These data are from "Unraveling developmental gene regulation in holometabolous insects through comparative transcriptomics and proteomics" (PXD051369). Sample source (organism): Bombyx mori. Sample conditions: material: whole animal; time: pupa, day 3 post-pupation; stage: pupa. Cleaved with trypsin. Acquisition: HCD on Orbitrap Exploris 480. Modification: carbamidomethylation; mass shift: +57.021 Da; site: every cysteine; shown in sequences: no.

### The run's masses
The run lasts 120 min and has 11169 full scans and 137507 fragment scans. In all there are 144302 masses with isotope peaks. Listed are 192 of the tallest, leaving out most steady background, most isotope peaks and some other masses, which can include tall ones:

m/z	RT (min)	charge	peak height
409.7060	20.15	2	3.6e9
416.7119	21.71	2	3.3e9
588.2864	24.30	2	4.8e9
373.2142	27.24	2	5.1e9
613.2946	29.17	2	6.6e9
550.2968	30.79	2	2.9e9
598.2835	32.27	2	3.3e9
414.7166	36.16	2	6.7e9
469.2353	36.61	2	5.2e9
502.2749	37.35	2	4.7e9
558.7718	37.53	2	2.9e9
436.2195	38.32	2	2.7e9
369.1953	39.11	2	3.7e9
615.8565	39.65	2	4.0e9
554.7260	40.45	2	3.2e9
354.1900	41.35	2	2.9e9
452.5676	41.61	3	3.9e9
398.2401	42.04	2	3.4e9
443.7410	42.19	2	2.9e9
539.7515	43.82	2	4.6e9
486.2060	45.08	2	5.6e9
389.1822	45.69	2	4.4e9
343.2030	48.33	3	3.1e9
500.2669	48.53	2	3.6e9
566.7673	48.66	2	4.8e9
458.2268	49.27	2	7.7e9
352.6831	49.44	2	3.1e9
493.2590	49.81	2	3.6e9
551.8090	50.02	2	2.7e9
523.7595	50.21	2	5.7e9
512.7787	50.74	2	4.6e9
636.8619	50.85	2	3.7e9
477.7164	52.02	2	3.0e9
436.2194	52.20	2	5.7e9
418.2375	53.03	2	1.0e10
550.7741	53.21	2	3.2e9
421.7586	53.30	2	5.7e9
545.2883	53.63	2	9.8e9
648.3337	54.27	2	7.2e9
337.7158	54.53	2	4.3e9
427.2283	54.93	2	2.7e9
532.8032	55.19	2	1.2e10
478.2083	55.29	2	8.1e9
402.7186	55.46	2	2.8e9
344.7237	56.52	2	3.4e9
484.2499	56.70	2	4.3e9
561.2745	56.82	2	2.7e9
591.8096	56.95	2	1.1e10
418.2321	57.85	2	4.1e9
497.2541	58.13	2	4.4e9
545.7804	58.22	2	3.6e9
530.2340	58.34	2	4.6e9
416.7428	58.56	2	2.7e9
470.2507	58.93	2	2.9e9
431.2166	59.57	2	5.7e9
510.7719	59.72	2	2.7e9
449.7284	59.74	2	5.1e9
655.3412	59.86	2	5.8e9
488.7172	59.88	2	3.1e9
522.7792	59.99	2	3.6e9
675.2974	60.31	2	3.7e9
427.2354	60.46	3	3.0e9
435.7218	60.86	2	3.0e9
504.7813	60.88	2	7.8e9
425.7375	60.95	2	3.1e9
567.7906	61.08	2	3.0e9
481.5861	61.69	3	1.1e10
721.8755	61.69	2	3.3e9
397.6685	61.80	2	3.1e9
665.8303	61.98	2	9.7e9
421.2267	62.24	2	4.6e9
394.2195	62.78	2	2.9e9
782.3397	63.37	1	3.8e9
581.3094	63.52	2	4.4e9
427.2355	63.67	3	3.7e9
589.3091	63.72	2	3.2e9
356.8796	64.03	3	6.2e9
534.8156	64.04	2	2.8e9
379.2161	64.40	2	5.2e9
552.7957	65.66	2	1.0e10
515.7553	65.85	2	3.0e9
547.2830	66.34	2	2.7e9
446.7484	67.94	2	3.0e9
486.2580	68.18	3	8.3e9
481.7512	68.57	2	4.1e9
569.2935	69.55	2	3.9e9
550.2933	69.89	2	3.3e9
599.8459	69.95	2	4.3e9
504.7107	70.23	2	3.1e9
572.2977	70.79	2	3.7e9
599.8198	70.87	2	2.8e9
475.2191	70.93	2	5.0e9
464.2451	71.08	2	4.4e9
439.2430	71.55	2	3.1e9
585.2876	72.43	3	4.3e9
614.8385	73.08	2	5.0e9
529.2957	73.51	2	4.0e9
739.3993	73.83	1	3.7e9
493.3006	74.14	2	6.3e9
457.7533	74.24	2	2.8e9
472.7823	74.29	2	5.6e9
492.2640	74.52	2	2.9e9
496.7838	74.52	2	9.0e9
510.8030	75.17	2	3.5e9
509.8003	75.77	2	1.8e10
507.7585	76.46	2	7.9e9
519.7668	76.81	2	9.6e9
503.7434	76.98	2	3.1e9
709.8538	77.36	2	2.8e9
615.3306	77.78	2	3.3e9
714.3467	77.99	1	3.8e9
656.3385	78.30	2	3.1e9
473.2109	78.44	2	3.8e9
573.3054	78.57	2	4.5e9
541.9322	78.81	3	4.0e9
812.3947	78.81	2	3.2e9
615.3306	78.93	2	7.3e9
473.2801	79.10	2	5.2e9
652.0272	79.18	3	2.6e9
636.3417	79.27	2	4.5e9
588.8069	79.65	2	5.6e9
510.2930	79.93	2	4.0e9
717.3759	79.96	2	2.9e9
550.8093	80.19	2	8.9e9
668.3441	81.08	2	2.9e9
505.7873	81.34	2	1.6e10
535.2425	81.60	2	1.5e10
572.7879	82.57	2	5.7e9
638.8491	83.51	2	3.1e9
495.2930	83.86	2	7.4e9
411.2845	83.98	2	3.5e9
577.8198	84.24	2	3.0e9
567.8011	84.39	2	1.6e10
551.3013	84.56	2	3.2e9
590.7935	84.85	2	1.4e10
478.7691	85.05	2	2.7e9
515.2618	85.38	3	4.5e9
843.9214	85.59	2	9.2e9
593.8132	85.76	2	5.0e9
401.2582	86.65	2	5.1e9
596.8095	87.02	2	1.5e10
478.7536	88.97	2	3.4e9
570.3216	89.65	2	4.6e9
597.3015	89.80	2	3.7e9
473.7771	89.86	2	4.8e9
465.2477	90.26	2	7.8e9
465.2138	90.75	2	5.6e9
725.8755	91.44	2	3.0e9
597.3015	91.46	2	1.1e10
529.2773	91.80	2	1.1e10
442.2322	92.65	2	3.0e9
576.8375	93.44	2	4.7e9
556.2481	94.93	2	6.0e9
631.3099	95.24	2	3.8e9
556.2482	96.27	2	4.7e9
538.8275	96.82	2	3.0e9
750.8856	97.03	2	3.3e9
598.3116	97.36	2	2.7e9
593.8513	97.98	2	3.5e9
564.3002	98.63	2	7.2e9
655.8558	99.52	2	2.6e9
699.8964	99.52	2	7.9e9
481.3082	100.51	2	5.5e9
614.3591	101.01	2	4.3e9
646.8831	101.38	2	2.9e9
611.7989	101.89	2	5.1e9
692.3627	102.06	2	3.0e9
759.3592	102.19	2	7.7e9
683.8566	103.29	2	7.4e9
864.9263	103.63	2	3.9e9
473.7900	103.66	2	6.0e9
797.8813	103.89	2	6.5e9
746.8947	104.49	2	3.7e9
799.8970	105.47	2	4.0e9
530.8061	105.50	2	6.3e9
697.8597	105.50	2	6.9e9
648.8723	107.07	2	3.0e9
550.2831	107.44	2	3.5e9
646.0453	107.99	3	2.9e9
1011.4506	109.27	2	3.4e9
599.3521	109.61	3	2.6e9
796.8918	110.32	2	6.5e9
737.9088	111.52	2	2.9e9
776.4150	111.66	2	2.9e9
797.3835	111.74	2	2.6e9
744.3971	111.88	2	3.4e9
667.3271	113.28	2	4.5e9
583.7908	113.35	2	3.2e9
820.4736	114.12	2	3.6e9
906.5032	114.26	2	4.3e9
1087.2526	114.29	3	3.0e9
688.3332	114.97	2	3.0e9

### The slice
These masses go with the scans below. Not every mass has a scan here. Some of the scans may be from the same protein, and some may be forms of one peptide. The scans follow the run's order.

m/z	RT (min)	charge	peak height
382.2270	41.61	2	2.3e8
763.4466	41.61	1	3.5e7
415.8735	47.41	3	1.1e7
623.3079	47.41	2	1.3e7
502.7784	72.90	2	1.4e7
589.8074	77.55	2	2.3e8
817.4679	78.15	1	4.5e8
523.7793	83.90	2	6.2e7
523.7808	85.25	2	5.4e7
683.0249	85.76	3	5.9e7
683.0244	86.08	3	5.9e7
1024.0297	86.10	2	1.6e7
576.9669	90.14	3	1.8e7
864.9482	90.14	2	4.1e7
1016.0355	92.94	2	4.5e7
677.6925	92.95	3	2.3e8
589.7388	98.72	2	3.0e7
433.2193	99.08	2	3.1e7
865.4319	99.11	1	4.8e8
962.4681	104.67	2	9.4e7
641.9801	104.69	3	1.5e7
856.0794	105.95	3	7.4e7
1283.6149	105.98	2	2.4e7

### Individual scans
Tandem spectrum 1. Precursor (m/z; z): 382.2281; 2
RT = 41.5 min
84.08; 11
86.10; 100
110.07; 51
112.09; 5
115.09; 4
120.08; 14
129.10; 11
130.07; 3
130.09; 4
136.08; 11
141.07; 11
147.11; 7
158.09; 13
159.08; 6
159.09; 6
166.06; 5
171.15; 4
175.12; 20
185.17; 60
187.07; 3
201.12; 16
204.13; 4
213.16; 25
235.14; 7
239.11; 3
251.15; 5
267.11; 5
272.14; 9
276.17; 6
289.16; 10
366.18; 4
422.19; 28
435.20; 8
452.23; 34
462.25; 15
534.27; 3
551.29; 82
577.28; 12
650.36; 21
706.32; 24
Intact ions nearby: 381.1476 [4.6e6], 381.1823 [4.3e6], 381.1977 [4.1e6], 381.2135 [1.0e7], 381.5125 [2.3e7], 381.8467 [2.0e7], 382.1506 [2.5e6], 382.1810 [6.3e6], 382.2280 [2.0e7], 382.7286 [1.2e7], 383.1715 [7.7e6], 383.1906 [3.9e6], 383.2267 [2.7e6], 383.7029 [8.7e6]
Peaks accounted for: 86.10 [imm L/I]; 112.09 [imm R-NH3]; 136.08 [imm Y]; 158.09 [y1-NH3]; 175.12 [y1]; 185.17 [a2]; 213.16 [b2]; 272.14 [y3-NH3]; 289.16 [y3]; 435.20 [y4-NH3]; 452.23 [y4]; 534.27 [y5-NH3]; 551.29 [y5]; 650.36 [y6]
Peptide: IVVYGGR
Posterior probability: 0.99
Also possible: none in contention

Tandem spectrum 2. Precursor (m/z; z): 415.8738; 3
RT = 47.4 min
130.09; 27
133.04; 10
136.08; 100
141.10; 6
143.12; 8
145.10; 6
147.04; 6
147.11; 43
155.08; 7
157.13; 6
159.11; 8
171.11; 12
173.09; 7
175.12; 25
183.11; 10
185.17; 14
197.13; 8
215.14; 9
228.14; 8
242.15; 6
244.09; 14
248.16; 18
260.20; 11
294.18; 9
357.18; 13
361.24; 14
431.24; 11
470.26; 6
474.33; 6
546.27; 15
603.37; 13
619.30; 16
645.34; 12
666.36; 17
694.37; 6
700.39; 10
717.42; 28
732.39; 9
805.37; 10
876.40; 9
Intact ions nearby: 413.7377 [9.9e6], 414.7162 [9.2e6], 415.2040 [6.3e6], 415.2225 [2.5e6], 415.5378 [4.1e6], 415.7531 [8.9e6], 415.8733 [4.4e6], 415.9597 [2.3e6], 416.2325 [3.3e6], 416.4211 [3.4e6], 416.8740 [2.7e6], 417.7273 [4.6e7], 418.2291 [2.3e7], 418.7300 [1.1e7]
Peaks accounted for: 130.09 [y1-NH3]; 133.04 [imm C(cam)]; 147.11 [y1]; 242.15 [b3]; 294.18 [y2]; 431.24 [y3]; 546.27 [y4]; 645.34 [y5]; 805.37 [y6]; 876.40 [y7]
Peptide: GALGAACVN(deam)HFK
Posterior probability: 0.99
Also possible: none in contention

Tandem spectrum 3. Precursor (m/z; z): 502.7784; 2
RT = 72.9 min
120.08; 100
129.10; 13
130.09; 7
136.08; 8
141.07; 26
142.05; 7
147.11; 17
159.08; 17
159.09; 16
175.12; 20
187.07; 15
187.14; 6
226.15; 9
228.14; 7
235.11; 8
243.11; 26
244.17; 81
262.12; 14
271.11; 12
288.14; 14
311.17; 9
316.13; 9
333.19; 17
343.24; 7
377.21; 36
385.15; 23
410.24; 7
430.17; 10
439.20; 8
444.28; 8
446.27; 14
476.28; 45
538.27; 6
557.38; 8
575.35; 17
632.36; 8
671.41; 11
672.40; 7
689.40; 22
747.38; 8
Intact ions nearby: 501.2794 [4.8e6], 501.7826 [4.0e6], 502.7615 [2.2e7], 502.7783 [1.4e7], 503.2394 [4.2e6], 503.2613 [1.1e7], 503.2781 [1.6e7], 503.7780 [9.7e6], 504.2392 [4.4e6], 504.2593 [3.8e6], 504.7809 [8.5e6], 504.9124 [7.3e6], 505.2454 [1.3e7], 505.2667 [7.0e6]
Peaks accounted for: 120.08 [imm F]; 129.10 [y1-H2O]; 130.09 [y1-NH3]; 147.11 [y1]; 159.08 [a2]; 187.07 [b2]; 226.15 [y2-H2O]; 228.14 [int(NI)]; 244.17 [y2]; 262.12 [int(FN)]; 316.13 [b3-H2O]; 343.24 [y3]; 430.17 [b4-H2O]; 444.28 [y4]; 671.41 [y6]
Peptide: ADFNITVPK
Posterior probability: 0.90
Also possible: none in contention

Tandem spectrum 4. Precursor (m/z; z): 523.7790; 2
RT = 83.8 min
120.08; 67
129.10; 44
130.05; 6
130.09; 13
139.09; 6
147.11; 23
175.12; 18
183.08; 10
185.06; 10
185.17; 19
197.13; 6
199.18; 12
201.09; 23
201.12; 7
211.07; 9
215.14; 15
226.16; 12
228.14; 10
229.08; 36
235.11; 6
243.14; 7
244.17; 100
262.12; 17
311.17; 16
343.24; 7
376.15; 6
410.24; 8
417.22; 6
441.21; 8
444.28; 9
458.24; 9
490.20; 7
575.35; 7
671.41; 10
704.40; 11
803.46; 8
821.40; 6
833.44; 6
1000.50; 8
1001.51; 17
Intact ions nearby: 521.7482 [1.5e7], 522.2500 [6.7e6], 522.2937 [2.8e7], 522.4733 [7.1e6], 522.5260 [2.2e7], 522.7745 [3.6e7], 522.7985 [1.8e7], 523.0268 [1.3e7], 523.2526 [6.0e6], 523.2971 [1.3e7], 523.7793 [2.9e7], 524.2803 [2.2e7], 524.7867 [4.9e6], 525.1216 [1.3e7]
Relative to scan 3, the neutral mass is about 42.00 Da heavier. Shared peaks include that scan's y1, y2, y3, y4 and y6.
Peaks accounted for: 120.08 [imm F]; 129.10 [y1-H2O]; 130.09 [y1-NH3]; 147.11 [y1]; 197.13 [int(VP)]; 201.09 [a2]; 201.12 [int(TV)]; 211.07 [b2-H2O]; 215.14 [int(IT)]; 226.16 [y2-H2O]; 228.14 [int(NI)]; 229.08 [b2]; 244.17 [y2]; 262.12 [int(FN)]; 343.24 [y3]; 376.15 [b3]; 444.28 [y4]; 490.20 [b4]; 671.41 [y6]
Peptide: (ac)-ADFNITVPK
Posterior probability: 0.85
Also possible: none of these - 0.15

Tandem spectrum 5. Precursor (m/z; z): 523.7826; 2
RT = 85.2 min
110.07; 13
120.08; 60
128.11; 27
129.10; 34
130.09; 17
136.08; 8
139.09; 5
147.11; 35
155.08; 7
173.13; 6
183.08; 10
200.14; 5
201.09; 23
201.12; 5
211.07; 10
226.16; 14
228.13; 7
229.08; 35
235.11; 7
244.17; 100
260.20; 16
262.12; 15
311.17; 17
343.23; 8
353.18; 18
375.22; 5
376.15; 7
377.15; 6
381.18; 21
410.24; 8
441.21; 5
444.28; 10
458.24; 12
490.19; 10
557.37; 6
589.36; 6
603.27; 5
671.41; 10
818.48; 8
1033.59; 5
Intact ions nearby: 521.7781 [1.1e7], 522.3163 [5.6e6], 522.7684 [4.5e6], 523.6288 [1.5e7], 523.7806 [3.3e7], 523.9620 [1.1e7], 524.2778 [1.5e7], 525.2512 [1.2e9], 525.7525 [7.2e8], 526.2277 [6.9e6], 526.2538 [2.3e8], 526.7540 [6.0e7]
The same precursor as scan 4. Shared peaks include that scan's b2, b3, b4, y1, y2, y3, y4 and y6.
Peaks accounted for: 120.08 [imm F]; 129.10 [y1-H2O]; 130.09 [y1-NH3]; 147.11 [y1]; 173.13 [int(TV-CO)]; 200.14 [int(NI-CO)]; 201.09 [a2]; 201.12 [int(TV)]; 211.07 [b2-H2O]; 226.16 [y2-H2O]; 228.13 [int(NI)]; 229.08 [b2]; 244.17 [y2]; 262.12 [int(FN)]; 343.23 [y3]; 376.15 [b3]; 377.15 [int(DFN)]; 444.28 [y4]; 490.19 [b4]; 557.37 [y5]; 603.27 [b5]; 671.41 [y6]; 818.48 [y7]
Peptide: (ac)-ADFNITVPK
Posterior probability: 0.85
Also possible: none of these - 0.15

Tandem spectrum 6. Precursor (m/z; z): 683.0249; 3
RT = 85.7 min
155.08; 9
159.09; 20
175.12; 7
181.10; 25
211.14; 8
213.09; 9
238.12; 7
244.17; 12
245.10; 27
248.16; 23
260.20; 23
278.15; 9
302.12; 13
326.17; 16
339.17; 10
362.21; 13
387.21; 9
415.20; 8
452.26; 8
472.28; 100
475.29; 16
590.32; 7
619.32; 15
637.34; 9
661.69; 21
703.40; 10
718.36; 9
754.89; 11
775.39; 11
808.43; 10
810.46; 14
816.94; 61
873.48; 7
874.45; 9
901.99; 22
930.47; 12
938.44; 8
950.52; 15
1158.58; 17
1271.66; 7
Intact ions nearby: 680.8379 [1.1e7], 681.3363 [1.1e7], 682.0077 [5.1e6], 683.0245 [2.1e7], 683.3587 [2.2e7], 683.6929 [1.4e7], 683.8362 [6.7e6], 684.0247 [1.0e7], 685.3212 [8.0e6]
Peaks accounted for: 181.10 [b2-CH4SO]; 238.12 [b3-CH4SO]; 245.10 [b2]; 248.16 [y2]; 302.12 [b3]; 362.21 [y3]; 387.21 [a4]; 415.20 [b4]; 452.26 [int(PTRP)]; 475.29 [y4]; 590.32 [y5]; 661.69 [precursor-CH4SO³⁺]; 703.40 [y6]; 808.43 [y14-NH3²⁺]; 816.94 [y14²⁺]; 873.48 [y15²⁺]; 901.99 [y16²⁺]; 950.52 [y17²⁺]
Peptide: M(ox)PGLPTRPSIYDIDLNTK
Posterior probability: 0.99
Also possible: none in contention

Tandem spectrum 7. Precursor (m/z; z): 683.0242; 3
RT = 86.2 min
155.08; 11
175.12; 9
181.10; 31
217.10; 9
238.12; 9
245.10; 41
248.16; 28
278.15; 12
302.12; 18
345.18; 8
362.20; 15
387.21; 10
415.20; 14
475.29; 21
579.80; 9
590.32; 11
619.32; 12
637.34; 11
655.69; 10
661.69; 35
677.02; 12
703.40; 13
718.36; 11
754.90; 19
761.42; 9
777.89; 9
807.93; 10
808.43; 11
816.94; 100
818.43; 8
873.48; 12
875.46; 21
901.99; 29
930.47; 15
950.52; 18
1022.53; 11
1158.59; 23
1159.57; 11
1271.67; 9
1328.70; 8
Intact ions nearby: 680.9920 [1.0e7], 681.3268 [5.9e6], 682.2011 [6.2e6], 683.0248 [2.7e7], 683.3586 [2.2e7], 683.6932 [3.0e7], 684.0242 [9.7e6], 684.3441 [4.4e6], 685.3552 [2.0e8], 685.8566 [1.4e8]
The same precursor as scan 6. The peaks in common include scan 6's y3, y4, y5, y6, y14²⁺, y15²⁺, y16²⁺ and y17²⁺.
Peaks accounted for: 155.08 [int(PG)]; 181.10 [b2-CH4SO]; 217.10 [a2]; 238.12 [b3-CH4SO]; 245.10 [b2]; 248.16 [y2]; 302.12 [b3]; 345.18 [y3-NH3]; 362.20 [y3]; 387.21 [a4]; 415.20 [b4]; 475.29 [y4]; 590.32 [y5]; 661.69 [precursor-CH4SO³⁺]; 677.02 [precursor-H2O³⁺]; 703.40 [y6]; 777.89 [b14-H2O²⁺]; 807.93 [y14-H2O²⁺]; 808.43 [y14-NH3²⁺]; 816.94 [y14²⁺]; 818.43 [y7]; 873.48 [y15²⁺]; 901.99 [y16²⁺]; 950.52 [y17²⁺]
Peptide: M(ox)PGLPTRPSIYDIDLNTK
Posterior probability: 0.99
Also possible: none in contention

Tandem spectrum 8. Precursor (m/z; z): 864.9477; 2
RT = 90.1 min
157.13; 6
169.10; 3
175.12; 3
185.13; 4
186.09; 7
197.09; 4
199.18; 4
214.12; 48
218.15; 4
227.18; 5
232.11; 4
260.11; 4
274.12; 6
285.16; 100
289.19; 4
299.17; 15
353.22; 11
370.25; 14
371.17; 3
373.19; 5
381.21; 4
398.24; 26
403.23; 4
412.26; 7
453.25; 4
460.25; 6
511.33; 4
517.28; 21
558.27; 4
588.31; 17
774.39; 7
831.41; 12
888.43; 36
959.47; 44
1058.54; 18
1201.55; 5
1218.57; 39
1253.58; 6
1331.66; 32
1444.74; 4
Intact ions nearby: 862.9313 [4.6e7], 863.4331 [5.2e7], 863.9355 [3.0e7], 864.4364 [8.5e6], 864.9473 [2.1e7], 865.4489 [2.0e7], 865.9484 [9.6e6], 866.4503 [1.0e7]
Peaks accounted for: 157.13 [int(AI-CO)]; 185.13 [int(AI)]; 186.09 [int(NA)]; 197.09 [b2-NH3]; 199.18 [int(II-CO)]; 214.12 [b2]; 218.15 [y2]; 227.18 [int(II)]; 232.11 [int(CV-CO)]; 260.11 [int(CV)]; 274.12 [int(IC)]; 285.16 [b3]; 289.19 [y3]; 299.17 [int(NAI)]; 370.25 [a4]; 373.19 [int(ICV)]; 381.21 [b4-NH3]; 398.24 [b4]; 403.23 [y4]; 412.26 [int(NAII)]; 460.25 [y5]; 511.33 [b5]; 517.28 [y6]; 588.31 [y7]; 774.39 [y8]; 831.41 [y9]; 888.43 [y10]; 959.47 [y11]; 1058.54 [y12]; 1201.55 [y13-NH3]; 1218.57 [y13]; 1331.66 [y14]; 1444.74 [y15]
Peptide: VNAIICVAGGWAGGNAAK
Posterior probability: 0.99
Also possible: none in contention

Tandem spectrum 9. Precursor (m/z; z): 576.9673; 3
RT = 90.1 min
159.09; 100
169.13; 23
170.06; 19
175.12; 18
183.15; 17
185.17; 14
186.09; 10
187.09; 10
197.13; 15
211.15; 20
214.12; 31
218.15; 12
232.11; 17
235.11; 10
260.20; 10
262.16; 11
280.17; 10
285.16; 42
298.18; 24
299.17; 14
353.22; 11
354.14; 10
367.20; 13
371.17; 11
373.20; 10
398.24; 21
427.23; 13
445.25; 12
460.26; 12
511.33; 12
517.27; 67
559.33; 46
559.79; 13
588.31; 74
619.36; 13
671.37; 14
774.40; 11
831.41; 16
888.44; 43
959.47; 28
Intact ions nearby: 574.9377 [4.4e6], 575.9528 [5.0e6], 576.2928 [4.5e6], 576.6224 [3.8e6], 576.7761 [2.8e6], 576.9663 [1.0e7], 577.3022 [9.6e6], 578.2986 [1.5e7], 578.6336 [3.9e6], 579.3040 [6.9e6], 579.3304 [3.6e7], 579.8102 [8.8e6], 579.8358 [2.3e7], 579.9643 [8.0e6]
The same neutral mass as scan 8, at another charge and at about the same time. Recurring here: scan 8's y2, y5, y6, y7, y8, y9, y10 and y11.
Peaks accounted for: 159.09 [imm W]; 186.09 [int(NA)]; 214.12 [b2]; 218.15 [y2]; 285.16 [b3]; 299.17 [int(NAI)]; 398.24 [b4]; 460.26 [y5]; 511.33 [b5]; 517.27 [y6]; 588.31 [y7]; 671.37 [b6]; 774.40 [y8]; 831.41 [y9]; 888.44 [y10]; 959.47 [y11]
Peptide: VNAIICVAGGWAGGNAAK
Posterior probability: 0.99
Also possible: none in contention

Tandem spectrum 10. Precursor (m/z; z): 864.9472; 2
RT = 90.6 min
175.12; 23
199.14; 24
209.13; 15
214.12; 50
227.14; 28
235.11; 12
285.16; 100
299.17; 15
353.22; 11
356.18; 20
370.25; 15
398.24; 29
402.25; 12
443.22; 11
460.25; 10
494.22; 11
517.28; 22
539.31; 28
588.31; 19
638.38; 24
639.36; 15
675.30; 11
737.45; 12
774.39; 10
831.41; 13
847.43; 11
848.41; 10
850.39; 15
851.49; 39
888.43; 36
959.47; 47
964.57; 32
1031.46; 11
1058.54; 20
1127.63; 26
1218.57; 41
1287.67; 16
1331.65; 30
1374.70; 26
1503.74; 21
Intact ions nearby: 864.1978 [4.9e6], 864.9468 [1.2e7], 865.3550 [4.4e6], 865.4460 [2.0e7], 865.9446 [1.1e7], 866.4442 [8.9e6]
Same neutral mass as scan 9, at another charge and at about the same time. Shared peaks include scan 9's b4, y5, y6, y7, y8, y9, y10 and y11.
Peaks accounted for: 214.12 [b2]; 285.16 [b3]; 299.17 [int(NAI)]; 370.25 [a4]; 398.24 [b4]; 460.25 [y5]; 517.28 [y6]; 588.31 [y7]; 774.39 [y8]; 831.41 [y9]; 888.43 [y10]; 959.47 [y11]; 1058.54 [y12]; 1218.57 [y13]; 1331.65 [y14]
Peptide: VNAIICVAGGWAGGNAAK
Posterior probability: 0.99
Also possible: none in contention

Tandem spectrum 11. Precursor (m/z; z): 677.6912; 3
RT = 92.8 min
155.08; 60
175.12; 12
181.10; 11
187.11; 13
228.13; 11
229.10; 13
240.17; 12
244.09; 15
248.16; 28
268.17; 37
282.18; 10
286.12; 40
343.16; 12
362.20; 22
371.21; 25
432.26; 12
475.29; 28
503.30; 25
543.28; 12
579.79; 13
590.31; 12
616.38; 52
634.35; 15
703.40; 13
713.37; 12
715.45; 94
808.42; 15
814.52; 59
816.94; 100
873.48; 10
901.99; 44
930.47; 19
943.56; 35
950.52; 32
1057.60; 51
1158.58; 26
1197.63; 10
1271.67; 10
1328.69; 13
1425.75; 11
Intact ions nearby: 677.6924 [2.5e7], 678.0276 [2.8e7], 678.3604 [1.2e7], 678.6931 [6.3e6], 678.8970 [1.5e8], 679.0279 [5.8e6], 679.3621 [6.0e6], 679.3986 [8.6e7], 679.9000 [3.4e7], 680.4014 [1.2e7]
Compared with scan 7, this peptide measures about 16.00 Da lighter. Shared peaks include scan 7's y3, y4, y5, y6, y14²⁺, y15²⁺, y16²⁺ and y17²⁺. Shifted by that mass: scan 7's b2 to 229.10, b3 to 286.12.
Peaks accounted for: 229.10 [b2]; 248.16 [y2]; 268.17 [int(PGL)]; 286.12 [b3]; 343.16 [int(DLN)]; 362.20 [y3]; 475.29 [y4]; 590.31 [y5]; 703.40 [y6]; 808.42 [y14-NH3²⁺]; 816.94 [y14²⁺]; 873.48 [y15²⁺]; 901.99 [y16²⁺]; 950.52 [y17²⁺]
Peptide: MPGLPTRPSIYDIDLNTK
Posterior probability: 0.99
Also possible: none in contention

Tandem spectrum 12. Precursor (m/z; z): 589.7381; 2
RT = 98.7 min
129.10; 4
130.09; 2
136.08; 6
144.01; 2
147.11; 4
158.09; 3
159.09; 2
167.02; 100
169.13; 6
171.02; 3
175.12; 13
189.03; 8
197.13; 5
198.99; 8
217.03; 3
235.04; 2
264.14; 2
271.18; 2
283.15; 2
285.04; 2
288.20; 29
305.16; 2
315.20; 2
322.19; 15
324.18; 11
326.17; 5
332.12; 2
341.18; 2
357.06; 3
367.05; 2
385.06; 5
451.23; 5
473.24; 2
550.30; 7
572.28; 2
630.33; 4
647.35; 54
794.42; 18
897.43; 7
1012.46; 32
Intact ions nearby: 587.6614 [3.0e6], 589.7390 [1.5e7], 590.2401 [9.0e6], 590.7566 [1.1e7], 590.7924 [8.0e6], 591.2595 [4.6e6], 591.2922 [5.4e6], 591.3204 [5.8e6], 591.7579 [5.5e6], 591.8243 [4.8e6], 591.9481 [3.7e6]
Peaks accounted for: no assignments
Peptide: none found

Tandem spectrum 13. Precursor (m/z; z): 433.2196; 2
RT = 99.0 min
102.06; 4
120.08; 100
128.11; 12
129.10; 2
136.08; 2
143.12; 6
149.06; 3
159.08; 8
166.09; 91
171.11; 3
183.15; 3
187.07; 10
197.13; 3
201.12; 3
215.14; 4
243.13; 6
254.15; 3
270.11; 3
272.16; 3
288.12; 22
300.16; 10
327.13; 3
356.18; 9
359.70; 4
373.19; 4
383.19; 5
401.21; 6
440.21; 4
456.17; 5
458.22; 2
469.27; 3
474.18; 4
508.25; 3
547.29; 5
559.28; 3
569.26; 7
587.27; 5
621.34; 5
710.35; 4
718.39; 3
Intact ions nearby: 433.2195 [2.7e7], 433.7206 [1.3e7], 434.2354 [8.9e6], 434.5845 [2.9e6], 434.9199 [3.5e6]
Peaks accounted for: 102.06 [imm E]; 120.08 [imm F]; 143.12 [int(GL-CO)]; 159.08 [b2]; 166.09 [y1]; 171.11 [int(GL)]; 187.07 [int(GE)]; 215.14 [int(EI-CO)]; 243.13 [int(EI)]; 270.11 [b3-H2O]; 288.12 [b3]; 300.16 [int(GEI)]; 383.19 [b4-H2O]; 401.21 [b4]; 559.28 [a6]; 569.26 [b6-H2O]; 587.27 [b6]
Peptide: TGEIEGLF
Posterior probability: 0.98
Also possible: none in contention

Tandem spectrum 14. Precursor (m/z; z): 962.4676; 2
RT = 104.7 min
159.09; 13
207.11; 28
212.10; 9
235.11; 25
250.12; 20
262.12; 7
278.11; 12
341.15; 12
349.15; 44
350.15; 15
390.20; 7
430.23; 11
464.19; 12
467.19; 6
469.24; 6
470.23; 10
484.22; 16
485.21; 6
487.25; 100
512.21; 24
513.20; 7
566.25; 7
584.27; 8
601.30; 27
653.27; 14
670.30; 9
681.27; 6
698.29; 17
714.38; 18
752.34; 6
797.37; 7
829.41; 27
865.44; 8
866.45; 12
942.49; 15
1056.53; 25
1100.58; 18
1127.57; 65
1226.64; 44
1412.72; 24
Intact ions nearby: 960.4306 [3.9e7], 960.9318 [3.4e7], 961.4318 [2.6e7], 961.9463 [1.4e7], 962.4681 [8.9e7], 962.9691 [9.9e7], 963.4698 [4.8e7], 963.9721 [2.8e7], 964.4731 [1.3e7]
Peaks accounted for: 159.09 [imm W]; 207.11 [a2]; 212.10 [int(NP)]; 235.11 [b2]; 250.12 [int(NY-CO)]; 262.12 [int(FN)]; 278.11 [int(NY)]; 341.15 [int(PNE)]; 349.15 [b3]; 350.15 [int(YW)]; 390.20 [y3]; 464.19 [int(NYW)]; 469.24 [y4-H2O]; 470.23 [y4-NH3]; 484.22 [a4]; 487.25 [y4]; 512.21 [b4]; 584.27 [y5-NH3]; 601.30 [y5]; 670.30 [a5]; 681.27 [b5-NH3]; 698.29 [b5]; 714.38 [y6]; 829.41 [y7]; 942.49 [y8]; 1056.53 [y9]; 1127.57 [y10]; 1226.64 [y11]; 1412.72 [y12]
Peptide: SFNYWVANIDLNPNEK
Posterior probability: 0.99
Also possible: none in contention

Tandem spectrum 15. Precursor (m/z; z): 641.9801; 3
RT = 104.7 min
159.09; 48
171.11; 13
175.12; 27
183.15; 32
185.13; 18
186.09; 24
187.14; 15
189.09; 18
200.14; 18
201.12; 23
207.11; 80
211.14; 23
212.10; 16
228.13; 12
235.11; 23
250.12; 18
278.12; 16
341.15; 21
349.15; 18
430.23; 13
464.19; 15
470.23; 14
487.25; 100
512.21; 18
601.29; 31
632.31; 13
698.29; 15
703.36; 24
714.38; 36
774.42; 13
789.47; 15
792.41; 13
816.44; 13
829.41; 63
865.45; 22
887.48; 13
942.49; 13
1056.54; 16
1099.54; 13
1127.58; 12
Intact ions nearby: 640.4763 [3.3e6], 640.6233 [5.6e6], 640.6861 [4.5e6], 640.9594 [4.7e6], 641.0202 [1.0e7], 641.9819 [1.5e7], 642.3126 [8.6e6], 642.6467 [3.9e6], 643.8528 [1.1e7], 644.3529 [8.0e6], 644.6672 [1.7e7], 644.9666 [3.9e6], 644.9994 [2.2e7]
Same neutral mass as scan 14, in a different charge state and at about the same time. Shared peaks include that scan's b5, y4, y5, y6, y7, y8, y9 and y10.
Peaks accounted for: 159.09 [imm W]; 171.11 [int(VA)]; 186.09 [int(AN)]; 200.14 [int(NI-CO)]; 207.11 [a2]; 212.10 [int(NP)]; 228.13 [int(NI)]; 235.11 [b2]; 250.12 [int(NY-CO)]; 278.12 [int(NY)]; 341.15 [int(PNE)]; 349.15 [b3]; 464.19 [int(NYW)]; 470.23 [y4-NH3]; 487.25 [y4]; 512.21 [b4]; 601.29 [y5]; 698.29 [b5]; 714.38 [y6]; 829.41 [y7]; 942.49 [y8]; 1056.54 [y9]; 1127.58 [y10]
Peptide: SFNYWVANIDLNPNEK
Posterior probability: 0.99
Also possible: none in contention

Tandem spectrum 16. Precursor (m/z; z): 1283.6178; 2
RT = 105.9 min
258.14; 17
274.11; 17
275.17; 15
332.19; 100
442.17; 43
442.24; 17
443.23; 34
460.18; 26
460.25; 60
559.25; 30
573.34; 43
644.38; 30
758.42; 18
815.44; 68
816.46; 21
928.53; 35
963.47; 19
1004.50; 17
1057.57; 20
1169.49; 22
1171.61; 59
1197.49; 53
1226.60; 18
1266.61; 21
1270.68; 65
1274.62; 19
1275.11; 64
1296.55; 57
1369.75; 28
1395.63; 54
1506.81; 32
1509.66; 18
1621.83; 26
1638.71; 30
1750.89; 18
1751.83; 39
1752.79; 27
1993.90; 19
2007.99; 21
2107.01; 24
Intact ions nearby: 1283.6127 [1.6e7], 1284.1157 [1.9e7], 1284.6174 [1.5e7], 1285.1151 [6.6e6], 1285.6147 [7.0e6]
Peaks accounted for: 274.11 [b3]; 275.17 [y2]; 332.19 [y3]; 442.17 [b4-H2O]; 442.24 [y4-H2O]; 460.18 [b4]; 460.25 [y4]; 559.25 [b5]; 573.34 [y5]; 644.38 [y6]; 758.42 [y7]; 815.44 [y8]; 928.53 [y9]; 1004.50 [y18²⁺]; 1057.57 [y10]; 1169.49 [a10]; 1171.61 [y11]; 1197.49 [b10]; 1270.68 [y12]; 1274.62 [precursor-H2O²⁺]; 1275.11 [precursor-NH3²⁺]; 1296.55 [b11]; 1369.75 [y13]; 1395.63 [b12]; 1506.81 [y14]; 1509.66 [b13]; 1621.83 [y15]; 1638.71 [b14]; 1750.89 [y16]; 1993.90 [b18]; 2007.99 [y18]
Peptide: DASWVEQEDHVVNELGNALQGQK
Posterior probability: 0.99
Also possible: none in contention

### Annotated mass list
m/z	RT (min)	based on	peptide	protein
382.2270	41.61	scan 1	IVVYGGR	Dihydropteridine reductase (A0A8R2M6A5)
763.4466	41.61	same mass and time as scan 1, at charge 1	IVVYGGR	Dihydropteridine reductase (A0A8R2M6A5)
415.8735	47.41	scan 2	GALGAACVN(deam)HFK	Dihydropteridine reductase (A0A8R2M6A5)
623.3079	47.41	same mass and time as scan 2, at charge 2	GALGAACVN(deam)HFK	Dihydropteridine reductase (A0A8R2M6A5)
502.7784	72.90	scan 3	ADFNITVPK	Dihydropteridine reductase (A0A8R2M6A5)
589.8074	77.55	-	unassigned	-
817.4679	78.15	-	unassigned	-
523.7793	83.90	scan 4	(ac)-ADFNITVPK	Dihydropteridine reductase (A0A8R2M6A5)
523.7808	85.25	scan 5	(ac)-ADFNITVPK	Dihydropteridine reductase (A0A8R2M6A5)
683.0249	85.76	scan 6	M(ox)PGLPTRPSIYDIDLNTK	C-1-tetrahydrofolate synthase, cytoplasmic (A0A8R1WIE0)
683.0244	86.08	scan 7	M(ox)PGLPTRPSIYDIDLNTK	C-1-tetrahydrofolate synthase, cytoplasmic (A0A8R1WIE0)
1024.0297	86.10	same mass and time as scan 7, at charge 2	M(ox)PGLPTRPSIYDIDLNTK	C-1-tetrahydrofolate synthase, cytoplasmic (A0A8R1WIE0)
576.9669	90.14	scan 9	VNAIICVAGGWAGGNAAK	Dihydropteridine reductase (A0A8R2M6A5)
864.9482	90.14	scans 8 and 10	VNAIICVAGGWAGGNAAK	Dihydropteridine reductase (A0A8R2M6A5)
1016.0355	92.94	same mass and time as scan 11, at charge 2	MPGLPTRPSIYDIDLNTK	C-1-tetrahydrofolate synthase, cytoplasmic (A0A8R1WIE0)
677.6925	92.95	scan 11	MPGLPTRPSIYDIDLNTK	C-1-tetrahydrofolate synthase, cytoplasmic (A0A8R1WIE0)
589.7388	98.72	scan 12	unassigned	-
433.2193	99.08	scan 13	TGEIEGLF	C-1-tetrahydrofolate synthase, cytoplasmic (A0A8R1WIE0)
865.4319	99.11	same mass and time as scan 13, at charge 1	TGEIEGLF	C-1-tetrahydrofolate synthase, cytoplasmic (A0A8R1WIE0)
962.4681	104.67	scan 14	SFNYWVANIDLNPNEK	Dihydropteridine reductase (A0A8R2M6A5)
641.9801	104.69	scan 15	SFNYWVANIDLNPNEK	Dihydropteridine reductase (A0A8R2M6A5)
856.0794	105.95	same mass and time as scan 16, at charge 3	DASWVEQEDHVVNELGNALQGQK	Dihydropteridine reductase (A0A8R2M6A5)
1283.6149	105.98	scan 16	DASWVEQEDHVVNELGNALQGQK	Dihydropteridine reductase (A0A8R2M6A5)

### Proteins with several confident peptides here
- Scans 1, 2, 3, 4, 5, 8, 9, 10, 14, 15 and 16: 6 peptides of Dihydropteridine reductase (101742526, A0A8R2M6A5). These scans cover residues 6-90 of its 234 residues.
- Scans 6, 7, 11 and 13: 2 peptides of C-1-tetrahydrofolate synthase, cytoplasmic (101743494, A0A8R1WIE0). These scans cover residues 908-933 of its 933 residues.